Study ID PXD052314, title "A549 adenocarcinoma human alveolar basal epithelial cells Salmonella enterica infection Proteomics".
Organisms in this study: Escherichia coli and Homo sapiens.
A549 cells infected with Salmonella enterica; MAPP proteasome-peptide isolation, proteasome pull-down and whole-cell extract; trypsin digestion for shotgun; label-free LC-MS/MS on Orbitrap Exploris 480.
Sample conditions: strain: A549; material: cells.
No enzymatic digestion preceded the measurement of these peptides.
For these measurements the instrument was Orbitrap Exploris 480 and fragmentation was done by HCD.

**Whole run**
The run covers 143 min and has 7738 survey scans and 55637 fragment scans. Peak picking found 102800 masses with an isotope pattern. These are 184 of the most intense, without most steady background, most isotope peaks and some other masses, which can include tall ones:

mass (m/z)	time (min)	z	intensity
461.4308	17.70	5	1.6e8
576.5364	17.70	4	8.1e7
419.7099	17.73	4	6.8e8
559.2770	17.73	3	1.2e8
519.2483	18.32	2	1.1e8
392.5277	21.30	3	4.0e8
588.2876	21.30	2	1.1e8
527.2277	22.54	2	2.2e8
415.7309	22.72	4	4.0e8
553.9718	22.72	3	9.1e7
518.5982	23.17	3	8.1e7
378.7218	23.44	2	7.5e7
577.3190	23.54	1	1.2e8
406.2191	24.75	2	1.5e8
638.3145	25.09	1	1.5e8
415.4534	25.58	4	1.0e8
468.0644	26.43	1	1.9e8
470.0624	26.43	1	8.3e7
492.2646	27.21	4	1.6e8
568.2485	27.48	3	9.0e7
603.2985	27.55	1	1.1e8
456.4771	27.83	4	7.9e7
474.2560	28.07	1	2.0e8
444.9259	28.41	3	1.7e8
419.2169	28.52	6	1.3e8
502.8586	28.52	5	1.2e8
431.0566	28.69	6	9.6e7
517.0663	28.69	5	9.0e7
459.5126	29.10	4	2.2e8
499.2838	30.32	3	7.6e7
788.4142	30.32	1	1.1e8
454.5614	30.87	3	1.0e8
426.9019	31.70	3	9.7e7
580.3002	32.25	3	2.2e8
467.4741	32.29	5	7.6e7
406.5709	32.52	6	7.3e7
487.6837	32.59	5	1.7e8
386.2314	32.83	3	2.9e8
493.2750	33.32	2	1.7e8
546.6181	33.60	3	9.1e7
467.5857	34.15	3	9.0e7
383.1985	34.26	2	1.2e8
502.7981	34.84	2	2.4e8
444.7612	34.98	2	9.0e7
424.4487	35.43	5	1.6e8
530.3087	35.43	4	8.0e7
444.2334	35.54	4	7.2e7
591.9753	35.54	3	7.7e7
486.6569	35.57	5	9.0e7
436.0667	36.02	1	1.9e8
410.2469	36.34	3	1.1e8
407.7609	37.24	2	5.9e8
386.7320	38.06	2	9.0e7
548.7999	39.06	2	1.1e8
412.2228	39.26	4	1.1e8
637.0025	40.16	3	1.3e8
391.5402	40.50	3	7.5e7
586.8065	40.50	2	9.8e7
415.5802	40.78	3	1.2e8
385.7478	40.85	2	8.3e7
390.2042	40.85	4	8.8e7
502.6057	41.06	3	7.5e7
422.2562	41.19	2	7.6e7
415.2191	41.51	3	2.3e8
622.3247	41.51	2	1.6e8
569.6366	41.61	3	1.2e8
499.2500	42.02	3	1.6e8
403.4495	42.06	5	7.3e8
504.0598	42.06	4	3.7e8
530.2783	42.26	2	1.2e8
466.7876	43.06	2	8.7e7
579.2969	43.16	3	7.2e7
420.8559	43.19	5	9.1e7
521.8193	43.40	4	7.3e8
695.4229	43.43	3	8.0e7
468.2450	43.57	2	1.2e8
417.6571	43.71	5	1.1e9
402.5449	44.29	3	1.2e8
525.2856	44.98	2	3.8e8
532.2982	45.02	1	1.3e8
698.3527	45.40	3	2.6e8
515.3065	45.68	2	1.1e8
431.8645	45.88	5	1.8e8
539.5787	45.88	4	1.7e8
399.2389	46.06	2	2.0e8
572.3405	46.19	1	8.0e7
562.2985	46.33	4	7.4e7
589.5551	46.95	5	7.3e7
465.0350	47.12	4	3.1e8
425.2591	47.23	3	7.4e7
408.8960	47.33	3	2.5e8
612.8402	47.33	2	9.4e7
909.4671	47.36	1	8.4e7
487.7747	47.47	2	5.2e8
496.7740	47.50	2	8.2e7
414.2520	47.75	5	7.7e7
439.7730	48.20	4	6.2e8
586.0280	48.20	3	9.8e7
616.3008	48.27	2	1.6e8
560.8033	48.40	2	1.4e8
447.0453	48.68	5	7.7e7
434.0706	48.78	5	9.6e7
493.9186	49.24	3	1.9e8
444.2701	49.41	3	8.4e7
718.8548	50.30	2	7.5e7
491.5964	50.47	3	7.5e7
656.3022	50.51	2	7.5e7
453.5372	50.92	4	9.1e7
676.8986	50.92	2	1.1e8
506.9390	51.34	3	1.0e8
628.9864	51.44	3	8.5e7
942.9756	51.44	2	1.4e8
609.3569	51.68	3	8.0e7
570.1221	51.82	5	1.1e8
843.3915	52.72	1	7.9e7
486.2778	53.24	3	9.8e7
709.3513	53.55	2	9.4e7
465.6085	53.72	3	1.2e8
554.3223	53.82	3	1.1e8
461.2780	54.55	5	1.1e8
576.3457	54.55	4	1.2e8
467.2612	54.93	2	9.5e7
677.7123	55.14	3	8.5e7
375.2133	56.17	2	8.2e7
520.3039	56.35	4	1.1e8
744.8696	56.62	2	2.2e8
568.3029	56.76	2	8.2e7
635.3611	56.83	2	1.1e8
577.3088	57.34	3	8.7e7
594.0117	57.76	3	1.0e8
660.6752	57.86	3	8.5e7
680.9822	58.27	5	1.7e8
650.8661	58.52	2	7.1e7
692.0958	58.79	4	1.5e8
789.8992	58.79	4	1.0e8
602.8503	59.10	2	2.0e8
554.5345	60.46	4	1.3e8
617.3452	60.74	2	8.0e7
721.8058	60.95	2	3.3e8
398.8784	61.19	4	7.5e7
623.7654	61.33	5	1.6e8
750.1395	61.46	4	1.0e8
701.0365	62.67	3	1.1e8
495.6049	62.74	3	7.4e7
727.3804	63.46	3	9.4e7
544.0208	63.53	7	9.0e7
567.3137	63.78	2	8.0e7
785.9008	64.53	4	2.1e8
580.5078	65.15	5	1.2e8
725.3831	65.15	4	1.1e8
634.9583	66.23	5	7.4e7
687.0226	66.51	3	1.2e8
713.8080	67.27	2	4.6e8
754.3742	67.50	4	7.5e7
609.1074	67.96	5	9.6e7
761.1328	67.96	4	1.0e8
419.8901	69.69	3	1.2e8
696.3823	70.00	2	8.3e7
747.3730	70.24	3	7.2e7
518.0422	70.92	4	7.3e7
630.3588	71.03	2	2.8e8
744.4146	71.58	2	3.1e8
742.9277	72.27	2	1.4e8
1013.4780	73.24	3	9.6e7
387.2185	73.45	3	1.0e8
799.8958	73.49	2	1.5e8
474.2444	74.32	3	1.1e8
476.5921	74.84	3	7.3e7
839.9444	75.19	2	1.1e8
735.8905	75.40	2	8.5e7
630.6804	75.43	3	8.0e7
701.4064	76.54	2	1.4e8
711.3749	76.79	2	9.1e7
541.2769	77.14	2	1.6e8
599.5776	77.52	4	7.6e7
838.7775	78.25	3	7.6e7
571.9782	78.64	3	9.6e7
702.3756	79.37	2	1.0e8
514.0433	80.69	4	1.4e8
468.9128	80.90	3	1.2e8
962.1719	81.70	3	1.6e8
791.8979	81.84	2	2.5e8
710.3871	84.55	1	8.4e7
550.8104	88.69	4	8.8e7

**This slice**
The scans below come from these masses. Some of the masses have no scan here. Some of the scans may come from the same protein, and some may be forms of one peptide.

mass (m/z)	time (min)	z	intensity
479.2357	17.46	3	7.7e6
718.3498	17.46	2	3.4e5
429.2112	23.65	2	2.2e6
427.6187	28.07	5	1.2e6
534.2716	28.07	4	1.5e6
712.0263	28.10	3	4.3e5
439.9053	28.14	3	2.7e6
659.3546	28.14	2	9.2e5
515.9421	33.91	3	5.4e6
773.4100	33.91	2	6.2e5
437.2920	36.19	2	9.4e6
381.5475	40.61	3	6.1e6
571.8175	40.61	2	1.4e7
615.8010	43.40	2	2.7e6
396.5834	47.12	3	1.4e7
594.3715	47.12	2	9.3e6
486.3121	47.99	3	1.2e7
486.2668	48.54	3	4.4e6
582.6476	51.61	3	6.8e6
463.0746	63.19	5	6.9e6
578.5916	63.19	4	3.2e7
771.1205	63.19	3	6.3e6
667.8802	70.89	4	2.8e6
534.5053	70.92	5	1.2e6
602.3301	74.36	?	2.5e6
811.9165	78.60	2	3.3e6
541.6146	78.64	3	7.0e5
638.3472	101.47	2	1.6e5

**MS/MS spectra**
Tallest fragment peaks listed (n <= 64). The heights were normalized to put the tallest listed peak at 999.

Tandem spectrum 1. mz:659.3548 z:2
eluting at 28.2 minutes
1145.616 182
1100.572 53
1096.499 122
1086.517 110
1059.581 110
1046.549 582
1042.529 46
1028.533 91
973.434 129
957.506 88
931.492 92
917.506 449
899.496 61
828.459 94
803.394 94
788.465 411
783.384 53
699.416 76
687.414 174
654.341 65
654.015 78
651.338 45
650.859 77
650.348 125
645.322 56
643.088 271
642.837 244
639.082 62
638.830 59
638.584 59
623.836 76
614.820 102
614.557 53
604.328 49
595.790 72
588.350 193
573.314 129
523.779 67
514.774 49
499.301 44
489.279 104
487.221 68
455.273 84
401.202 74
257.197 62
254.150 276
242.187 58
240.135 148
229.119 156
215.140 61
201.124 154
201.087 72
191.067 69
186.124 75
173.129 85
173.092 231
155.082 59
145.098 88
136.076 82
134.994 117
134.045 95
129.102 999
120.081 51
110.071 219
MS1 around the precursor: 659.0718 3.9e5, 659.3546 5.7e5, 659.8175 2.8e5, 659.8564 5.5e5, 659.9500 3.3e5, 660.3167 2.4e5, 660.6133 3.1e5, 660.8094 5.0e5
Explained peaks:
145.098 → a2
155.082 → b2-H2O
173.092 → b2
201.124 → y2-NH3
229.119 → VE internal
254.150 → b3-H2O
401.202 → b4
489.279 → y4
499.301 → VRDK internal
514.774 → y9-H2O++
523.779 → y9++
573.314 → y10++
588.350 → y5
623.836 → y11++
650.348 → parent-H2O++
687.414 → y6
788.465 → y7
899.496 → y8-H2O
917.506 → y8
1028.533 → y9-H2O
1046.549 → y9
1100.572 → b10
1145.616 → y10
Peptide matches:
#1 ATVEETVVRDKA (confident, 99%)
Source protein: Serine/threonine-protein phosphatase 2A 65 kDa regulatory subunit A alpha isoform (PPP2R1A, P30153) (or a close relative)

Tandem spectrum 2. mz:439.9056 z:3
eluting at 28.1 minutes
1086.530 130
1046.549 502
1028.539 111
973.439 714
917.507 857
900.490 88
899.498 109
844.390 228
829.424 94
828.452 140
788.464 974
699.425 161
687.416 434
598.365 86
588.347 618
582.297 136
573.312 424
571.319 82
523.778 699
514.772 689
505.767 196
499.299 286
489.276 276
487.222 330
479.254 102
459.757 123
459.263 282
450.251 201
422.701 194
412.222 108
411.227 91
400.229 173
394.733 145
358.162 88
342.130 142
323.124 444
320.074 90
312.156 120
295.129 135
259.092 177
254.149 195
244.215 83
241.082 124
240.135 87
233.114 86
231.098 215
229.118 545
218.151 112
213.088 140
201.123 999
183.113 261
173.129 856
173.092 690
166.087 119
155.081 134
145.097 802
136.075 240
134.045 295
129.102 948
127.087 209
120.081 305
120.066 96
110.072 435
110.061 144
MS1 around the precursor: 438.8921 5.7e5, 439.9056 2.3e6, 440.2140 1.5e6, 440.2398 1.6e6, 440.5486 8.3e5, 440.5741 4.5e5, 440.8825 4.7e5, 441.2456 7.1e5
Same neutral mass as scan 1, in a different charge state and at about the same time. Recurring here: that scan's y4, y5, y6, y7, y8, y9, y9++ and y10++.
Explained peaks:
145.097 → a2
155.081 → b2-H2O
173.092 → b2
201.123 → y2-NH3
213.088 → ET-H2O internal
218.151 → y2
229.118 → VE internal
231.098 → ET internal
241.082 → EE-H2O internal
254.149 → b3-H2O
259.092 → EE internal
358.162 → VEE internal
394.733 → y7++
400.229 → RDK internal
450.251 → y8-H2O++
489.276 → y4
499.299 → VRDK internal
514.772 → y9-H2O++
523.778 → y9++
571.319 → y5-NH3
573.312 → y10++
588.347 → y5
687.416 → y6
788.464 → y7
829.424 → b8
899.498 → y8-H2O
917.507 → y8
1028.539 → y9-H2O
1046.549 → y9
Peptide matches:
#1 ATVEETVVRDKA (confident, 99%)
Source protein: Serine/threonine-protein phosphatase 2A 65 kDa regulatory subunit A alpha isoform (PPP2R1A, P30153) (or a close relative)

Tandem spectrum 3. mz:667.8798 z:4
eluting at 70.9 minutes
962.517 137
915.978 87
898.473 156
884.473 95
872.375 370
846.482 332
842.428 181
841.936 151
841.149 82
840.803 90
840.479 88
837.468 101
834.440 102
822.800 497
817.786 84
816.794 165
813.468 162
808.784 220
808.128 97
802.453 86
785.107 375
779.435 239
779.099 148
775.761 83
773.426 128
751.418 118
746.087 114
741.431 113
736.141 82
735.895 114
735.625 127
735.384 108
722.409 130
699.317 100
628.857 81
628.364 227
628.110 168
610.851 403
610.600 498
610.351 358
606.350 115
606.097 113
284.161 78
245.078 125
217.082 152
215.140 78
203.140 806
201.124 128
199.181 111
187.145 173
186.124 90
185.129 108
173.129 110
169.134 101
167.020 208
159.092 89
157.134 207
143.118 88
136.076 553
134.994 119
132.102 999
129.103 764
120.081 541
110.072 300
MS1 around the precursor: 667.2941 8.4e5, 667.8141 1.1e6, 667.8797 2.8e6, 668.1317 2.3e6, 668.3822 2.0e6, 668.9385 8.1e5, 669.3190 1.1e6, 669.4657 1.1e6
Explained peaks:
132.102 → y1
185.129 → y2-H2O
203.140 → y2
217.082 → a2
245.078 → b2
722.409 → b18+++
751.418 → b19+++
785.107 → b20+++
822.800 → b21+++
841.936 → b14++
846.482 → b22+++
872.375 → b7
898.473 → b15++
962.517 → b16++
Peptide matches:
#1 DELRNEDVQLRLNSIKKLSTIAL (fairly confident, 90%)
Source protein: Serine/threonine-protein phosphatase 2A 65 kDa regulatory subunit A alpha isoform (PPP2R1A, P30153) (or a close relative)

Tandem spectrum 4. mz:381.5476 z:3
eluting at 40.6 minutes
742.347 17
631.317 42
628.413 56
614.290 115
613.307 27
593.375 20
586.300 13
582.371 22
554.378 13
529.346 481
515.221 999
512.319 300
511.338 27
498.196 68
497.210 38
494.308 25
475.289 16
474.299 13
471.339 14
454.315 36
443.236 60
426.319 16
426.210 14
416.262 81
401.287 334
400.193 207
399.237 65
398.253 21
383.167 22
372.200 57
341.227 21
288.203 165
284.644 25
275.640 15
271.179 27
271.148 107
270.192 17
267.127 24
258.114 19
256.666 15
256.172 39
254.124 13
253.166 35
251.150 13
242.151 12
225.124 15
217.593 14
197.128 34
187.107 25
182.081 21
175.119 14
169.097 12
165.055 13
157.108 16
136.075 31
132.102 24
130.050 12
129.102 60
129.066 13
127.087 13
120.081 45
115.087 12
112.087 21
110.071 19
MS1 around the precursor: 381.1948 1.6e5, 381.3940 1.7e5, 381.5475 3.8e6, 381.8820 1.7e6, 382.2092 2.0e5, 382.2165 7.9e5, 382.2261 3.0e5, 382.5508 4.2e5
Explained peaks:
112.087 → Imm-R-NH3
132.102 → y1
242.151 → QL internal
254.124 → b2-NH3
256.666 → y4-NH3++
258.114 → b4++
270.192 → y2-H2O
271.179 → y2-NH3
288.203 → y2
372.200 → a3
383.167 → b3-NH3
398.253 → QLR internal
400.193 → b3
401.287 → y3
497.210 → b4-H2O
498.196 → b4-NH3
511.338 → y4-H2O
512.319 → y4-NH3
515.221 → b4
529.346 → y4
614.290 → b5
628.413 → y5
742.347 → b6
Peptide matches:
#1 RNEDVQLRL (confident, 99%)
Source protein: Serine/threonine-protein phosphatase 2A 65 kDa regulatory subunit A alpha isoform (PPP2R1A, P30153) (or a close relative)

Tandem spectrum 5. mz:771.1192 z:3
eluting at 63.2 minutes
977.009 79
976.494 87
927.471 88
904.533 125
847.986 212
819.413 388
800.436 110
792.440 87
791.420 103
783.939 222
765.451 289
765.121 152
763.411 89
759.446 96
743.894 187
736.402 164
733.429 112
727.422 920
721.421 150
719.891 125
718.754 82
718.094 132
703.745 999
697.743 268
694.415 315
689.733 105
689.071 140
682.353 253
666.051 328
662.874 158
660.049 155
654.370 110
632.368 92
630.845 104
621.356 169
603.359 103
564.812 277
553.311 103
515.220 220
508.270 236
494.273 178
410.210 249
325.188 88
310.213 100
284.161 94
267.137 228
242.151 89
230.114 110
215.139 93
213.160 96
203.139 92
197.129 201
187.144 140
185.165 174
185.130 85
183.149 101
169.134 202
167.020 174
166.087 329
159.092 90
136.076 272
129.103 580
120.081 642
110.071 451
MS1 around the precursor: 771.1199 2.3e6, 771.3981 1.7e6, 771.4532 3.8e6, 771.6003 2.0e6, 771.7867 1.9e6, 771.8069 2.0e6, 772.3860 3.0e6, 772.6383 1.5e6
Relative to scan 3, this peptide measures about 357.15 Da lighter. Shared peaks include scan 3's y2. Shifted by that mass, divided by the ion's charge: that scan's b7 to 515.220 (b4 here), b15++ to 719.891 (b12++ here), b16++ to 783.939 (b13++ here).
Explained peaks:
185.130 → y2-H2O
203.139 → y2
515.220 → b4
719.891 → b12++
765.121 → parent-H2O+++
765.451 → parent-NH3+++
783.939 → b13++
847.986 → b14++
904.533 → b15++
Peptide matches:
#1 RNEDVQLRLNSIKKLSTIAL (fairly confident, 90%)
Source protein: Serine/threonine-protein phosphatase 2A 65 kDa regulatory subunit A alpha isoform (PPP2R1A, P30153) (or a close relative)

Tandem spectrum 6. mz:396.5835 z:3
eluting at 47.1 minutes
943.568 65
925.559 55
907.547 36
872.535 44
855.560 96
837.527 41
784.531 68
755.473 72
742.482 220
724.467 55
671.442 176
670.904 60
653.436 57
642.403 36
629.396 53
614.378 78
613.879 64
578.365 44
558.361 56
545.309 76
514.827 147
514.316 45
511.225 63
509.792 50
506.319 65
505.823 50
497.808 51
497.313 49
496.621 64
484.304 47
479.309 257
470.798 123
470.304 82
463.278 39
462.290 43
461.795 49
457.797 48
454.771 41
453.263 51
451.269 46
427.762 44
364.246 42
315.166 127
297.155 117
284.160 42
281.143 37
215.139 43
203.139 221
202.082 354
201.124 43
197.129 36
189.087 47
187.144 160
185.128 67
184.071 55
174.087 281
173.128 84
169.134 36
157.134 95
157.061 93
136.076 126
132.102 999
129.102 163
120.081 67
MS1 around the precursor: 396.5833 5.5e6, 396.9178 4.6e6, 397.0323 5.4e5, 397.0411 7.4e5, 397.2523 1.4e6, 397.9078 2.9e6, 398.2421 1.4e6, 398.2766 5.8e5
Explained peaks:
132.102 → y1
174.087 → a2
184.071 → b2-H2O
185.128 → y2-H2O
202.082 → b2
203.139 → y2
297.155 → b3-H2O
315.166 → b3
427.762 → b8-H2O++
484.304 → b9-H2O++
855.560 → y8-H2O
Peptide matches:
#1 NSIKKLSTIAL (confident, 99%)
Source protein: Serine/threonine-protein phosphatase 2A 65 kDa regulatory subunit A alpha isoform (PPP2R1A, P30153) (or a close relative)

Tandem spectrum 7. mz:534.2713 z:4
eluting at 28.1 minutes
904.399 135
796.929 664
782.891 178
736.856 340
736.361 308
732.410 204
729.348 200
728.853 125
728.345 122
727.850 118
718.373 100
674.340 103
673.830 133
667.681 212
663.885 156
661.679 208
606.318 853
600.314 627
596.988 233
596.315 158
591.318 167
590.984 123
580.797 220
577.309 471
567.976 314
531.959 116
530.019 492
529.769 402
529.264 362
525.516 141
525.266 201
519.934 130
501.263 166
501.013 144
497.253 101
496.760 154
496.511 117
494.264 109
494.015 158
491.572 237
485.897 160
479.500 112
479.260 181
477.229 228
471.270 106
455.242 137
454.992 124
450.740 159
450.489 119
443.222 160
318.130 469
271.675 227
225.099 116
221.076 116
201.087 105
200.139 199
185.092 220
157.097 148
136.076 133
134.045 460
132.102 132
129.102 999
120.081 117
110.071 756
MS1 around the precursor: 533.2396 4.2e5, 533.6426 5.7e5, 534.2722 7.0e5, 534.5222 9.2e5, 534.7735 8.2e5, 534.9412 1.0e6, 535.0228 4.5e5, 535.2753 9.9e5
Explained peaks:
110.071 → Imm-H
134.045 → y1
221.076 → y2
318.130 → y3
471.270 → b4
529.769 → parent-H2O++++
530.019 → parent-NH3++++
577.309 → b15+++
606.318 → b16+++
663.885 → b12++
667.681 → b18+++
732.410 → b13++
796.929 → b14++
Peptide matches:
#1 RDKAVESLRAISHEHSPSD (fairly confident, 90%)
Source protein: Serine/threonine-protein phosphatase 2A 65 kDa regulatory subunit A alpha isoform (PPP2R1A, P30153)

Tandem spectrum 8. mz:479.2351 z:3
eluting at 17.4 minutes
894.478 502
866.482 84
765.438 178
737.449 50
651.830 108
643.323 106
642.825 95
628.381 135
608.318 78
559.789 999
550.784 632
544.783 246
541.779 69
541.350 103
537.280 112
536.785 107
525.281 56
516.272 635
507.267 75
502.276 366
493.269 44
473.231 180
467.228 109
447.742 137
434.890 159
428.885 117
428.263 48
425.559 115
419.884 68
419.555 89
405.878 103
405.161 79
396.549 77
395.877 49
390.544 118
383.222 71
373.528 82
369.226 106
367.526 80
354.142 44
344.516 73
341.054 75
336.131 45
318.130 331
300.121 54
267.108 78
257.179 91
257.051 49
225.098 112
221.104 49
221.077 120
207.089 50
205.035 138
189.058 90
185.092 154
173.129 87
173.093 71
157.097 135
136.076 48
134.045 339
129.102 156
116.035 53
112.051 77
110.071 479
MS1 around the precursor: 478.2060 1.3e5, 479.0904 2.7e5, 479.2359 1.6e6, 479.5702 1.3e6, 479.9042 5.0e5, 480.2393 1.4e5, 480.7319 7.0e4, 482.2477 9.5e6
Against scan 7, this peptide measures about 698.37 Da lighter. Shared peaks include scan 7's y1, y2 and y3. Moved by the same mass, divided by the ion's charge: that scan's b13++ to 383.222 (b7++ here), b14++ to 447.742 (b8++ here).
Explained peaks:
110.071 → Imm-H
116.035 → y1-H2O
134.045 → y1
157.097 → SP-CO internal
173.129 → a2
185.092 → SP internal
207.089 → SH-H2O internal
221.077 → y2
225.098 → SH internal
267.108 → HE internal
300.121 → y3-H2O
318.130 → y3
336.131 → y6++
354.142 → SHE internal
383.222 → b7++
405.161 → y4
428.263 → b4
447.742 → b8++
467.228 → ISHE internal
473.231 → parent-H2O+++
507.267 → b9-H2O++
516.272 → b9++
541.350 → b5
550.784 → b10-H2O++
559.789 → b10++
608.318 → b11++
628.381 → b6
642.825 → b12-H2O++
643.323 → b12-NH3++
651.830 → b12++
765.438 → b7
866.482 → a8
894.478 → b8
Peptide matches:
#1 SLRAISHEHSPSD (confident, 99%)
Source protein: Serine/threonine-protein phosphatase 2A 65 kDa regulatory subunit A alpha isoform (PPP2R1A, P30153)

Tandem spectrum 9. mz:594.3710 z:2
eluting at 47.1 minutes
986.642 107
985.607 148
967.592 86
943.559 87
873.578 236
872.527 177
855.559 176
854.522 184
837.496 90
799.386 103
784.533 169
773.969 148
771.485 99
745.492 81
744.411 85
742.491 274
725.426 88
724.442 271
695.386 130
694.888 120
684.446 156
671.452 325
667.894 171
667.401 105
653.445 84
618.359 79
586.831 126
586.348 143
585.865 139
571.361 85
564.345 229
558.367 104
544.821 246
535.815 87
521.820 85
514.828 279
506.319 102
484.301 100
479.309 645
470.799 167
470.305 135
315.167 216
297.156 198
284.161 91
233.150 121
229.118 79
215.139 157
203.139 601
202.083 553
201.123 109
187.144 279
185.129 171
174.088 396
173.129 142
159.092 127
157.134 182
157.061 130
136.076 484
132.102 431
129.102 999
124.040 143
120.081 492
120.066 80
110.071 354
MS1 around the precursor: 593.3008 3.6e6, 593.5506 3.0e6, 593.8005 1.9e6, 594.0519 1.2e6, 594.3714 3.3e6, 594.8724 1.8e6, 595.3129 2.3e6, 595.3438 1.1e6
Same neutral mass as scan 6, at another charge and at about the same time. The peaks in common include scan 6's b2, b3, y1 and y2.
Explained peaks:
132.102 → y1
174.088 → a2
185.129 → y2-H2O
202.083 → b2
203.139 → y2
297.156 → b3-H2O
315.167 → b3
484.301 → b9-H2O++
571.361 → b5
585.865 → parent-NH3++
684.446 → b6
745.492 → y7
771.485 → b7
854.522 → b8-H2O
855.559 → y8-H2O
872.527 → b8
873.578 → y8
967.592 → b9-H2O
985.607 → b9
Peptide matches:
#1 NSIKKLSTIAL (confident, 99%)
Source protein: Serine/threonine-protein phosphatase 2A 65 kDa regulatory subunit A alpha isoform (PPP2R1A, P30153) (or a close relative)

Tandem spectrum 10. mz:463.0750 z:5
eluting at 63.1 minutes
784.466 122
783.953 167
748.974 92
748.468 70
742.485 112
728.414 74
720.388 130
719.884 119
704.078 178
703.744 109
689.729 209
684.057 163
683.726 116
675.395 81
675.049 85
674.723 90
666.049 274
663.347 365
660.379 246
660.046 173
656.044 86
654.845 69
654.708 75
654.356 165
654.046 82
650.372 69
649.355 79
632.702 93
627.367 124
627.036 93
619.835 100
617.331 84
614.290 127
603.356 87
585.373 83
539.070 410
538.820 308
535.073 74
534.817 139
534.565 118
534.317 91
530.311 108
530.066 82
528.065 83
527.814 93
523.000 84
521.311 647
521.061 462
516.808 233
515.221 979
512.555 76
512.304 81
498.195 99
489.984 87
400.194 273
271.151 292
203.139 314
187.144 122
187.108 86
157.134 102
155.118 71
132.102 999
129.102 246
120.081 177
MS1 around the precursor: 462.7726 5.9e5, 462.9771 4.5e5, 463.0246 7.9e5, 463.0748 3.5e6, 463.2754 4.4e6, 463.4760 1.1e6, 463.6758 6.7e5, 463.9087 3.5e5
Relative to scan 3, the neutral mass is about 357.15 Da lighter. The peaks in common include scan 3's y1 and y2. Moved by the same mass, divided by the ion's charge: that scan's b7 to 515.221 (b4 here), b14++ to 663.347 (b11++ here), b18+++ to 603.356 (b15+++ here), b20+++ to 666.049 (b17+++ here), b21+++ to 703.744 (b18+++ here).
Explained peaks:
132.102 → y1
203.139 → y2
271.151 → b2
400.194 → b3
498.195 → b4-NH3
515.221 → b4
585.373 → y11-H2O++
603.356 → b15+++
614.290 → b5
619.835 → b10++
663.347 → b11++
666.049 → b17+++
703.744 → b18+++
704.078 → b18+++ M+1
Peptide matches:
#1 RNEDVQLRLNSIKKLSTIAL (confident, 99%)
Source protein: Serine/threonine-protein phosphatase 2A 65 kDa regulatory subunit A alpha isoform (PPP2R1A, P30153) (or a close relative)

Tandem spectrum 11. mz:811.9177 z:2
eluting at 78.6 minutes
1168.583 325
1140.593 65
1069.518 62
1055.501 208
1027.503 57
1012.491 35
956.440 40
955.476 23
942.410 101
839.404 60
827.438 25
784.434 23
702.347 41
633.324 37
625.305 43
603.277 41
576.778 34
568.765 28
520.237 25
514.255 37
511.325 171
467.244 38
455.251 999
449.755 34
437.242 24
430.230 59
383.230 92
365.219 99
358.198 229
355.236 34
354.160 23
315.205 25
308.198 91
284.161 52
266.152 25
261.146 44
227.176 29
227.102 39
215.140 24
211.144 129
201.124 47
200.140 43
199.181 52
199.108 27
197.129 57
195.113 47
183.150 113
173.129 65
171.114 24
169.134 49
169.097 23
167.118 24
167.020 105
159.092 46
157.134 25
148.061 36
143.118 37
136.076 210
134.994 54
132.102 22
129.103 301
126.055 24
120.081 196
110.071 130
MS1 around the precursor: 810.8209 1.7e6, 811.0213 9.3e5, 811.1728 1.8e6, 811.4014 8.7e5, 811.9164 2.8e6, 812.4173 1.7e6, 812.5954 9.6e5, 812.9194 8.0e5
Explained peaks:
110.071 → Imm-H
129.103 → a2
136.076 → Imm-Y
148.061 → y1
167.118 → PP-CO internal
183.150 → LP-CO internal
195.113 → PP internal
199.108 → PE-CO internal
199.181 → LL-CO internal
211.144 → LP internal
227.102 → PE internal
227.176 → LL internal
261.146 → y2
308.198 → LPP internal
354.160 → HCL internal
358.198 → y3
437.242 → y4-H2O
455.251 → y4
467.244 → HCLL internal
603.277 → b6
633.324 → b12++
702.347 → b7
784.434 → y7
839.404 → b8
942.410 → b9
1027.503 → a10
1055.501 → b10
1140.593 → a11
1168.583 → b11
Peptide matches:
#1 VGGPEYVHCLLPPLE (confident, 98%)
Source protein: Serine/threonine-protein phosphatase 2A 65 kDa regulatory subunit A alpha isoform (PPP2R1A, P30153)

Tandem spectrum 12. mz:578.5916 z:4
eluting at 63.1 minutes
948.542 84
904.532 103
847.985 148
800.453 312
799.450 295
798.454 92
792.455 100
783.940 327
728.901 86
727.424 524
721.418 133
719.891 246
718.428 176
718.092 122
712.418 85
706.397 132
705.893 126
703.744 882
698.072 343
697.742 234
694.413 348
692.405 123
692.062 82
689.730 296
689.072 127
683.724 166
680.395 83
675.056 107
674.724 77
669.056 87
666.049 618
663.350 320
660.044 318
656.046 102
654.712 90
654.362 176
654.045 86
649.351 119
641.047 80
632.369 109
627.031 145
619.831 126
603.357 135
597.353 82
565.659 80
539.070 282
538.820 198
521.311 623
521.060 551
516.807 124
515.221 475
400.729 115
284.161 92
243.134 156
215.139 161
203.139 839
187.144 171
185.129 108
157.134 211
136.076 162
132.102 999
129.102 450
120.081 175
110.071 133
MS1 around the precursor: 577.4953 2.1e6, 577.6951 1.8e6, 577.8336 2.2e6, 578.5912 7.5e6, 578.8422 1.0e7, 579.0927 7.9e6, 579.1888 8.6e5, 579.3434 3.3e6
Same neutral mass as scan 10, at another charge and at about the same time. The peaks in common include that scan's b4, b10++, b11++, b15+++, b17+++, b18+++, y1 and y2.
Explained peaks:
132.102 → y1
185.129 → y2-H2O
187.144 → TI-CO internal
203.139 → y2
215.139 → TI internal
515.221 → b4
565.659 → b14+++
603.357 → b15+++
619.831 → b10++
632.369 → b16+++
663.350 → b11++
666.049 → b17+++
703.744 → b18+++
719.891 → b12++
727.424 → b19+++
783.940 → b13++
847.985 → b14++
904.532 → b15++
Peptide matches:
#1 RNEDVQLRLNSIKKLSTIAL (confident, 99%)
Source protein: Serine/threonine-protein phosphatase 2A 65 kDa regulatory subunit A alpha isoform (PPP2R1A, P30153) (or a close relative)

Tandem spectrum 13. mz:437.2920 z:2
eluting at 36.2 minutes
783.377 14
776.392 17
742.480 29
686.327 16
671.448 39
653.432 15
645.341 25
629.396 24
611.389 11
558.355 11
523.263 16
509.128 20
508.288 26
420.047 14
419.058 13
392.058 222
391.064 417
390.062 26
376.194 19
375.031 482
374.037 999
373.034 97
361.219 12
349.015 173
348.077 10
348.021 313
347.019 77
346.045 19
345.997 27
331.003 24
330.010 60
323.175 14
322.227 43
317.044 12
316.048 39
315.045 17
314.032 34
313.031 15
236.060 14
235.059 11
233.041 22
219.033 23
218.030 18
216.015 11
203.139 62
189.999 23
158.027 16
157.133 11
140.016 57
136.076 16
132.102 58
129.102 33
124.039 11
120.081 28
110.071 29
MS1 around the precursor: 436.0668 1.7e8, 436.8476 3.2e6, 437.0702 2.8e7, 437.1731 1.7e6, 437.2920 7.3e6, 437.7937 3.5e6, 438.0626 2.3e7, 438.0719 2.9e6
Against scan 9, this peptide measures about 314.16 Da lighter. Shared peaks include scan 9's y1 and y2. Moved by the same mass: that scan's b8 to 558.355 (b5 here), b9 to 671.448 (b6 here).
Explained peaks:
132.102 → y1
203.139 → y2
558.355 → b5
653.432 → b6-H2O
671.448 → b6
742.480 → b7
Peptide matches:
#1 KKLSTIAL (fairly confident, 85%)
#2 none of these (doubtful, 15%)
Source protein: Serine/threonine-protein phosphatase 2A 65 kDa regulatory subunit A alpha isoform (PPP2R1A, P30153) (or a close relative)

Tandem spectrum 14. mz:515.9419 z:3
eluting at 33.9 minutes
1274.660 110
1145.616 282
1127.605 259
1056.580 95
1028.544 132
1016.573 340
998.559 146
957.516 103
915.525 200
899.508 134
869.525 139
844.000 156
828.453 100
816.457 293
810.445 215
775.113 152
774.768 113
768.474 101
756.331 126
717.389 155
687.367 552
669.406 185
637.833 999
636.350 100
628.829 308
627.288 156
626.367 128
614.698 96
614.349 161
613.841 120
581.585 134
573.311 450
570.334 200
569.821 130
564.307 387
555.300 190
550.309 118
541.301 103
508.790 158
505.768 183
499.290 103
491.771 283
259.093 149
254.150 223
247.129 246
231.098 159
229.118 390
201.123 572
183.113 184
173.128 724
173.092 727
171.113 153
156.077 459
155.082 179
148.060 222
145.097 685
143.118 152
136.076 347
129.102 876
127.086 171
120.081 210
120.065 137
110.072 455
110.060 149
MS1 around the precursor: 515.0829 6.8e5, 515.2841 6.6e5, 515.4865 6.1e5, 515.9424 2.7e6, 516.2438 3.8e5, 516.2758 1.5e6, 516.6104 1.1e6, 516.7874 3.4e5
Compared with scan 1, this peptide measures about 228.11 Da heavier. The peaks in common include that scan's b2. Moved by the same mass: that scan's y4 to 717.389 (y6 here), y5 to 816.457 (y7 here), y6 to 915.525 (y8 here), y7 to 1016.573 (y9 here), y8 to 1145.616 (y10 here).
Explained peaks:
143.118 → AV-CO internal
145.097 → a2
148.060 → y1
155.082 → b2-H2O
171.113 → AV internal
173.092 → b2
173.128 → TV-CO internal
183.113 → TV-H2O internal
201.123 → TV internal
229.118 → y2-H2O
231.098 → ET internal
247.129 → y2
254.150 → b3-H2O
259.093 → EE internal
508.790 → y9++
564.307 → y10-H2O++
573.311 → y10++
628.829 → y11-H2O++
637.833 → y11++
687.367 → y12++
717.389 → y6
816.457 → y7
915.525 → y8
998.559 → y9-H2O
1016.573 → y9
1127.605 → y10-H2O
1145.616 → y10
1274.660 → y11
Peptide matches:
#1 ATVEETVVRDKAVE (confident, 99%)
Source protein: Serine/threonine-protein phosphatase 2A 65 kDa regulatory subunit A alpha isoform (PPP2R1A, P30153) (or a close relative)

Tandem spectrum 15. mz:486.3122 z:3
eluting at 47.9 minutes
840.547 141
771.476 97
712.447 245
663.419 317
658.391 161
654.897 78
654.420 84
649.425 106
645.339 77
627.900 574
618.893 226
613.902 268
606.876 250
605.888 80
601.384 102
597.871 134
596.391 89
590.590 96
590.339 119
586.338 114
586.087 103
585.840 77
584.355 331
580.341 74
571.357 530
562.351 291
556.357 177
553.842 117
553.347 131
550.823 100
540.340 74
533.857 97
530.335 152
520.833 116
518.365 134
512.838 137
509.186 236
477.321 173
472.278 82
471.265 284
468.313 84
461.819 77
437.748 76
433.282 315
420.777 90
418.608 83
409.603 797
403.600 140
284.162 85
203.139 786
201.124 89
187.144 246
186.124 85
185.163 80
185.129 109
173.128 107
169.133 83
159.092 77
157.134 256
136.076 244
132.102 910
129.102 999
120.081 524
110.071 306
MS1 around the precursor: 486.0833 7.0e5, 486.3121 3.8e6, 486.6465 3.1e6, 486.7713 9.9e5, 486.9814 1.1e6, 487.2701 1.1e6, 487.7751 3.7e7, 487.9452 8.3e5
Against scan 6, this peptide measures about 269.19 Da heavier. Shared peaks include scan 6's y1 and y2. Moved by the same mass: that scan's b2 to 471.265 (b4 here), b3 to 584.355 (b5 here).
Explained peaks:
132.102 → y1
185.129 → y2-H2O
203.139 → y2
420.777 → b7++
468.313 → b8-H2O++
471.265 → b4
477.321 → b8++
520.833 → b9++
556.357 → a5
562.351 → b10-H2O++
571.357 → b10++
584.355 → b5
618.893 → b11-H2O++
627.900 → b11++
663.419 → b12++
712.447 → b6
840.547 → b7
Peptide matches:
#1 RLNSIKKLSTIAL (confident, 99%)
Source protein: Serine/threonine-protein phosphatase 2A 65 kDa regulatory subunit A alpha isoform (PPP2R1A, P30153) (or a close relative)

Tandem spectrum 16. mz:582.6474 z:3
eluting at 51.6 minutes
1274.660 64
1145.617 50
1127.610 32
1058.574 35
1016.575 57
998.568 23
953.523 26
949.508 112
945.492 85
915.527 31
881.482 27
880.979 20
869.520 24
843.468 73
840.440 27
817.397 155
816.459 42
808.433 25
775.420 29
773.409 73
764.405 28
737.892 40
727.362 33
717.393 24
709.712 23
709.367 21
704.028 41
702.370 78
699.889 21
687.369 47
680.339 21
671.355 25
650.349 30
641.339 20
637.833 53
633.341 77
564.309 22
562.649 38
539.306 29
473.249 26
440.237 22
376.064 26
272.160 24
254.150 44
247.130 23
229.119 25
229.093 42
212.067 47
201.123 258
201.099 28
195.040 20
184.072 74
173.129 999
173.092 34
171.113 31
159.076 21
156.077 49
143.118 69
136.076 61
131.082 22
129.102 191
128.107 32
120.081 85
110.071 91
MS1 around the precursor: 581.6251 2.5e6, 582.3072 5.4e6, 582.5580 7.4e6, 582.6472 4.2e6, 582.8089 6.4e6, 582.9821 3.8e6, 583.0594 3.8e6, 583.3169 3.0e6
Against scan 14, the neutral mass is about 200.12 Da heavier. Shared peaks include scan 14's y6, y7, y8, y9, y10, y11, y11++ and y12++.
Explained peaks:
143.118 → AV-CO internal
171.113 → AV internal
173.092 → AT internal
173.129 → a2
201.123 → b2
229.119 → y2-H2O
247.130 → y2
254.150 → b3-H2O
272.160 → b3
564.309 → y10-H2O++
637.833 → y11++
687.369 → y12++
717.393 → y6
737.892 → y13++
764.405 → y14-H2O++
773.409 → y14++
816.459 → y7
915.527 → y8
998.568 → y9-H2O
1016.575 → y9
1127.610 → y10-H2O
1145.617 → y10
1274.660 → y11
Peptide matches:
#1 SLATVEETVVRDKAVE (confident, 99%)
Source protein: Serine/threonine-protein phosphatase 2A 65 kDa regulatory subunit A alpha isoform (PPP2R1A, P30153)
Another precursor seems to contribute: SINNPDMRVQILKDYVRQH, charge 4, m/z 582.31; its peaks: y1 156.077, y3 440.237, y4 539.306, y5 702.370, y6 817.397, y7 945.492, y8 1058.574

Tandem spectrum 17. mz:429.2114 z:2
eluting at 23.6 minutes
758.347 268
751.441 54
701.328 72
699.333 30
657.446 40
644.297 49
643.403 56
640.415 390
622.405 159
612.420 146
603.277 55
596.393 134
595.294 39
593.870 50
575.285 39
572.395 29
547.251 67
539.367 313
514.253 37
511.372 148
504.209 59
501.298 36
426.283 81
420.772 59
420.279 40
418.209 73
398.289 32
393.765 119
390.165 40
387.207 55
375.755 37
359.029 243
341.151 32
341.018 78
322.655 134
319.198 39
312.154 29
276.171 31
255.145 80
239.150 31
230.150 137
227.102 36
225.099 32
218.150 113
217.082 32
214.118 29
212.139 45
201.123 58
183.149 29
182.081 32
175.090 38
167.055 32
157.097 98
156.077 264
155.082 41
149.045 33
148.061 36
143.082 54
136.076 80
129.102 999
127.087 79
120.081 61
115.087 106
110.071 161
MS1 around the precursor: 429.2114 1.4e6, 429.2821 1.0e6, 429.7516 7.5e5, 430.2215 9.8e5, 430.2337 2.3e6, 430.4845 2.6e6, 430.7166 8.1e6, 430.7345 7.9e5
Explained peaks:
110.071 → Imm-H
129.102 → a2
136.076 → Imm-Y
156.077 → y1
157.097 → b2
214.118 → b3
255.145 → y2
322.655 → y5++
390.165 → PEY internal
418.209 → y3
547.251 → y4
575.285 → a6
603.277 → b6
644.297 → y5
701.328 → y6
758.347 → y7
Peptide matches:
#1 VGGPEYVH (confident, 99%)
Source protein: Serine/threonine-protein phosphatase 2A 65 kDa regulatory subunit A alpha isoform (PPP2R1A, P30153)

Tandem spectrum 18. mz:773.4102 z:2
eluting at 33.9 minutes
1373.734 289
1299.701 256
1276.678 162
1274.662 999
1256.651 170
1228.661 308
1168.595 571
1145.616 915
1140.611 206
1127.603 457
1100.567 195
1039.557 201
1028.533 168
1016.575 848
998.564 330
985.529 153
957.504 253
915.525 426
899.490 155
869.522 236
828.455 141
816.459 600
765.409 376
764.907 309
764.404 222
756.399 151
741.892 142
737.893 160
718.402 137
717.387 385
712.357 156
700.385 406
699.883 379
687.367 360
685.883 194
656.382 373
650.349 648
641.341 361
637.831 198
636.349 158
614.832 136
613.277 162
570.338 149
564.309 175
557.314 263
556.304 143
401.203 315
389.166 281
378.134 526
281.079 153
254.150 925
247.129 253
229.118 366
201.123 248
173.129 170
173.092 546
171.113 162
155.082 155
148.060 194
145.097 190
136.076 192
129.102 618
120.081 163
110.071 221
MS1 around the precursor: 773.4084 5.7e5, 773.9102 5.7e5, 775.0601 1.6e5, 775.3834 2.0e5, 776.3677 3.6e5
Same neutral mass as scan 14, at another charge and at about the same time. The peaks in common include that scan's y6, y7, y8, y9, y10, y11, y11++ and y12++.
Explained peaks:
145.097 → a2
148.060 → y1
155.082 → b2-H2O
171.113 → AV internal
173.092 → b2
173.129 → TV-CO internal
201.123 → TV internal
229.118 → y2-H2O
247.129 → y2
254.150 → b3-H2O
401.203 → b4
564.309 → y10-H2O++
613.277 → b6-H2O
614.832 → b11++
637.831 → y11++
641.341 → b12-H2O++
650.349 → b12++
687.367 → y12++
699.883 → b13++
700.385 → b13++ M+1
712.357 → b7-H2O
717.387 → y6
737.893 → y13++
764.404 → parent-H2O++
764.907 → parent-H2O++ M+1
765.409 → parent-H2O++ M+2
816.459 → y7
915.525 → y8
985.529 → b9
998.564 → y9-H2O
1016.575 → y9
1100.567 → b10
1127.603 → y10-H2O
1145.616 → y10
1228.661 → b11
1256.651 → y11-H2O
1274.662 → y11
1299.701 → b12
1373.734 → y12
Peptide matches:
#1 ATVEETVVRDKAVE (confident, 99%)
Source protein: Serine/threonine-protein phosphatase 2A 65 kDa regulatory subunit A alpha isoform (PPP2R1A, P30153) (or a close relative)

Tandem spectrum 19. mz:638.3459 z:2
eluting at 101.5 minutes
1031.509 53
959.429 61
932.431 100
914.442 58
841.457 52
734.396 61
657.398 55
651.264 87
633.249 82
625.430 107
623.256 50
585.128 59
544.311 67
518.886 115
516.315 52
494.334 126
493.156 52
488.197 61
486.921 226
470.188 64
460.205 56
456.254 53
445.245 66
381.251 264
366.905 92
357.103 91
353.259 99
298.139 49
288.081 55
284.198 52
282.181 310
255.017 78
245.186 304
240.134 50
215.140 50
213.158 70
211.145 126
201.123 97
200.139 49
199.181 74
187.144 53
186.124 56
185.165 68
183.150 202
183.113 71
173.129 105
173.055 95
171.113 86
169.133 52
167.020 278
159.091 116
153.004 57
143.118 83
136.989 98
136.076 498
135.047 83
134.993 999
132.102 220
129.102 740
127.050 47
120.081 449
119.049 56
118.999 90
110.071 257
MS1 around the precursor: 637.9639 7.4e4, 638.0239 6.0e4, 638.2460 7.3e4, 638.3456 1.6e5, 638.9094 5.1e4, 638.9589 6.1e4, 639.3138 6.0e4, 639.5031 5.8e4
Explained peaks:
132.102 → y1
136.076 → Imm-Y
173.055 → b2
245.186 → y2
282.181 → PIA internal
284.198 → IAV internal
288.081 → b3
357.103 → b4-H2O
381.251 → PIAV internal
445.245 → YPIA internal
460.205 → a5
470.188 → b5-H2O
488.197 → b5
494.334 → PIAVL internal
625.430 → y6
633.249 → b6-H2O
651.264 → b6
914.442 → b9-H2O
932.431 → b9
1031.509 → b10
Peptide matches:
#1 GDDSLYPIAVLI (confident, 99%)
Source protein: Serine/threonine-protein phosphatase 2A 65 kDa regulatory subunit A alpha isoform (PPP2R1A, P30153) (or a close relative)

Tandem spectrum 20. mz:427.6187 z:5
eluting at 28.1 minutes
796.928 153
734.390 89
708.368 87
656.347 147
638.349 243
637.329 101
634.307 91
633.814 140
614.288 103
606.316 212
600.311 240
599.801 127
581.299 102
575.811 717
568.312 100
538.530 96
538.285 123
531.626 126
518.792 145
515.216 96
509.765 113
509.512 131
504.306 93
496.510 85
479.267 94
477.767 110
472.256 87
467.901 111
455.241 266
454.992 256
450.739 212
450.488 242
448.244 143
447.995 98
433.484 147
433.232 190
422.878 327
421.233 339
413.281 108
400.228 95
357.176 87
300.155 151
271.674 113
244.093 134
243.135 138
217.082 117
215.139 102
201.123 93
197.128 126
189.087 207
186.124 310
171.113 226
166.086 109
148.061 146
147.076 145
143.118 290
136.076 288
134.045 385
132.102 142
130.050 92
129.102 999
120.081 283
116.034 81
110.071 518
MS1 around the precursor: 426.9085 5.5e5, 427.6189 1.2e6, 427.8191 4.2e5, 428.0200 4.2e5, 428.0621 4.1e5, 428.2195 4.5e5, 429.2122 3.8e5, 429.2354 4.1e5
Same neutral mass as scan 7, in a different charge state and at about the same time. Shared peaks include that scan's b14++, b16+++ and y1.
Explained peaks:
110.071 → Imm-H
116.034 → y1-H2O
134.045 → y1
400.228 → b3
531.626 → b14+++
606.316 → b16+++
796.928 → b14++
Peptide matches:
#1 RDKAVESLRAISHEHSPSD (tentative, 60%)
#2 none of these (tentative, 40%)
Source protein: Serine/threonine-protein phosphatase 2A 65 kDa regulatory subunit A alpha isoform (PPP2R1A, P30153), if the peptide is right

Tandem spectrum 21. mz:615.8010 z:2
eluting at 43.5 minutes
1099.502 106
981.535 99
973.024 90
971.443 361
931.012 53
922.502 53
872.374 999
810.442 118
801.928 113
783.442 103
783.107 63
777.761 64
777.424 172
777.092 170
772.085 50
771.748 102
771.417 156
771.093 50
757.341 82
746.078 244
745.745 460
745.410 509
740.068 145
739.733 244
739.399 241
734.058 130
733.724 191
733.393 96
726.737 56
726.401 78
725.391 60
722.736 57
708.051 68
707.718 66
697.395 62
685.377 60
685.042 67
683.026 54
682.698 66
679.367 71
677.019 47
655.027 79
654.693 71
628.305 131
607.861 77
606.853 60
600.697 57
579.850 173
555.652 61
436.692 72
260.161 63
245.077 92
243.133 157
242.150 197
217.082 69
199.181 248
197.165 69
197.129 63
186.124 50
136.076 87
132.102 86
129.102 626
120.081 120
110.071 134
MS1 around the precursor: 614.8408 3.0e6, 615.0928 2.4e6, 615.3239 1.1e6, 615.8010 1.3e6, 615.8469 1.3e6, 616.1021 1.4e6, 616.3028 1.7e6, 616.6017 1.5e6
Relative to scan 3, the neutral mass is about 1437.90 Da lighter. Shared peaks include scan 3's b2, b7 and y1.
Explained peaks:
132.102 → y1
217.082 → a2
242.150 → y2-H2O
243.133 → y2-NH3
245.077 → b2
260.161 → y2
436.692 → b7++
628.305 → b5
757.341 → b6
872.374 → b7
971.443 → b8
1099.502 → b9
Peptide matches:
#1 DELRNEDVQL (confident, 98%)
Source protein: Serine/threonine-protein phosphatase 2A 65 kDa regulatory subunit A alpha isoform (PPP2R1A, P30153) (or a close relative)

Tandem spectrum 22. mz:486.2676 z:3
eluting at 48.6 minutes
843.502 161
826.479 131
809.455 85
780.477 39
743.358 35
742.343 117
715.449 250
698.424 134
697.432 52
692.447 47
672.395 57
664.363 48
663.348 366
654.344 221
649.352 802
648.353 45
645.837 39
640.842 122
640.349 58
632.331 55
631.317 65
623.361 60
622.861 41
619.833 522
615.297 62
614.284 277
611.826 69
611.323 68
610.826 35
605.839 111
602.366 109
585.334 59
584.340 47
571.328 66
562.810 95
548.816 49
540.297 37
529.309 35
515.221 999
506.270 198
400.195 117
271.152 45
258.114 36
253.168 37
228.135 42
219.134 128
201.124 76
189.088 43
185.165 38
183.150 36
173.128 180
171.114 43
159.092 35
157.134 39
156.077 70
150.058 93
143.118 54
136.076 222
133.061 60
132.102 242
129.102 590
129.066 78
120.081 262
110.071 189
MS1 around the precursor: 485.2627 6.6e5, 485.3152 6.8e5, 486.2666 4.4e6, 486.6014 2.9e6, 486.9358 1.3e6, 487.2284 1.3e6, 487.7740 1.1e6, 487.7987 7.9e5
Compared with scan 4, this peptide measures about 314.16 Da heavier. Shared peaks include that scan's b3, b4, b4++, b5, b6 and y1. Shifted by that mass: that scan's y2 to 602.366 (y5 here), y3 to 715.449 (y6 here), y4 to 843.502 (y7 here).
Explained peaks:
132.102 → y1
201.124 → y2-H2O
219.134 → y2
228.135 → VQ internal
258.114 → b4++
271.152 → b2
400.195 → b3
506.270 → b8++
515.221 → b4
529.309 → y9++
562.810 → b9++
585.334 → y5-NH3
602.366 → y5
610.826 → b10-H2O++
611.323 → b10-NH3++
611.826 → b10-NH3++ M+1
614.284 → b5
619.833 → b10++
654.344 → b11-H2O++
663.348 → b11++
697.432 → y6-H2O
698.424 → y6-NH3
715.449 → y6
742.343 → b6
826.479 → y7-NH3
843.502 → y7
Peptide matches:
#1 RNEDVQLRLNSI (confident, 99%)
Source protein: Serine/threonine-protein phosphatase 2A 65 kDa regulatory subunit A alpha isoform (PPP2R1A, P30153) (or a close relative)

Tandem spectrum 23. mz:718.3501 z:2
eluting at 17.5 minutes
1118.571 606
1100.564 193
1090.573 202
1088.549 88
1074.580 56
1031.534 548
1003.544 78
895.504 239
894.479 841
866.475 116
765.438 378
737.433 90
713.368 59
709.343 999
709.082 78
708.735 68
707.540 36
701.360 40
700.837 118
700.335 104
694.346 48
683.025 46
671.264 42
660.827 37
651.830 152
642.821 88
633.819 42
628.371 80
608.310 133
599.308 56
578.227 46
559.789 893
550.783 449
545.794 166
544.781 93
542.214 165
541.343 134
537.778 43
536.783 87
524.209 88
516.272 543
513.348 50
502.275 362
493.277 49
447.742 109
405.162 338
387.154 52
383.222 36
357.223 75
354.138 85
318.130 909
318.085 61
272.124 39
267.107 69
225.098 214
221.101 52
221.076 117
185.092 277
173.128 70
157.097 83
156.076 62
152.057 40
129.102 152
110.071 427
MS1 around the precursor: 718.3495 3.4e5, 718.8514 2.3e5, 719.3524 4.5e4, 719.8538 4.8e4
Same neutral mass as scan 8, at another charge and at about the same time. Recurring here: scan 8's b8++, b9++, b10++, b11++, b12++, y2, y3 and y4.
Explained peaks:
110.071 → Imm-H
157.097 → SP-CO internal
173.128 → a2
185.092 → SP internal
221.076 → y2
225.098 → SH internal
267.107 → HE internal
272.124 → SPS internal
318.130 → y3
354.138 → SHE internal
357.223 → b3
383.222 → b7++
387.154 → y4-H2O
405.162 → y4
447.742 → b8++
513.348 → a5
516.272 → b9++
524.209 → y5-H2O
541.343 → b5
542.214 → y5
550.783 → b10-H2O++
559.789 → b10++
599.308 → b11-H2O++
608.310 → b11++
628.371 → b6
642.821 → b12-H2O++
651.830 → b12++
671.264 → y6
709.343 → parent-H2O++
765.438 → b7
894.479 → b8
1003.544 → a9
1031.534 → b9
1090.573 → a10
1100.564 → b10-H2O
1118.571 → b10
Peptide matches:
#1 SLRAISHEHSPSD (confident, 99%)
Source protein: Serine/threonine-protein phosphatase 2A 65 kDa regulatory subunit A alpha isoform (PPP2R1A, P30153)

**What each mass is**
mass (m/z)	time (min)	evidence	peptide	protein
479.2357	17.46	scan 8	SLRAISHEHSPSD	PPP2R1A
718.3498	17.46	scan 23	SLRAISHEHSPSD	PPP2R1A
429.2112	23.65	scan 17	VGGPEYVH	PPP2R1A
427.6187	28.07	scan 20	RDKAVESLRAISHEHSPSD (uncertain)	PPP2R1A, if the peptide is right
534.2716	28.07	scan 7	RDKAVESLRAISHEHSPSD	PPP2R1A
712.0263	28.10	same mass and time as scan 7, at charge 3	RDKAVESLRAISHEHSPSD	PPP2R1A
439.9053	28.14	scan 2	ATVEETVVRDKA	PPP2R1A (or a close relative)
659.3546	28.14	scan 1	ATVEETVVRDKA	PPP2R1A (or a close relative)
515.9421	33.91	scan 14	ATVEETVVRDKAVE	PPP2R1A (or a close relative)
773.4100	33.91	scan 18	ATVEETVVRDKAVE	PPP2R1A (or a close relative)
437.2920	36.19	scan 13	KKLSTIAL	PPP2R1A (or a close relative)
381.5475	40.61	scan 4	RNEDVQLRL	PPP2R1A (or a close relative)
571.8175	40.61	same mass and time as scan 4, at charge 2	RNEDVQLRL	PPP2R1A (or a close relative)
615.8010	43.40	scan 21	DELRNEDVQL	PPP2R1A (or a close relative)
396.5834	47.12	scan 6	NSIKKLSTIAL	PPP2R1A (or a close relative)
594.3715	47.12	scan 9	NSIKKLSTIAL	PPP2R1A (or a close relative)
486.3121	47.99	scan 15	RLNSIKKLSTIAL	PPP2R1A (or a close relative)
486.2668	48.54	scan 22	RNEDVQLRLNSI	PPP2R1A (or a close relative)
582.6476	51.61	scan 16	SLATVEETVVRDKAVE	PPP2R1A
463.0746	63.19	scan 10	RNEDVQLRLNSIKKLSTIAL	PPP2R1A (or a close relative)
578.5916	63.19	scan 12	RNEDVQLRLNSIKKLSTIAL	PPP2R1A (or a close relative)
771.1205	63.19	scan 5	RNEDVQLRLNSIKKLSTIAL	PPP2R1A (or a close relative)
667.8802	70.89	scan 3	DELRNEDVQLRLNSIKKLSTIAL	PPP2R1A (or a close relative)
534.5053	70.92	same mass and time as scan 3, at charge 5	DELRNEDVQLRLNSIKKLSTIAL	PPP2R1A (or a close relative)
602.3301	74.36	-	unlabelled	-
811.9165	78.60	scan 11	VGGPEYVHCLLPPLE	PPP2R1A
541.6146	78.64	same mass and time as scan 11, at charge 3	VGGPEYVHCLLPPLE	PPP2R1A
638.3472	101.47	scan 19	GDDSLYPIAVLI	PPP2R1A (or a close relative)

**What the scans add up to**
- Scans 1, 2, 3, 4, 5, 6, 7, 8, 9, 10, 11, 12, 13, 14, 15, 16, 17, 18, 19, 21, 22 and 23: 16 peptides of Serine/threonine-protein phosphatase 2A 65 kDa regulatory subunit A alpha isoform (PPP2R1A, P30153). These scans cover residues 6-40 and 80-123 of its 589 residues. 11 of the peptides could also come from a close relative. Scan 20 may belong here too.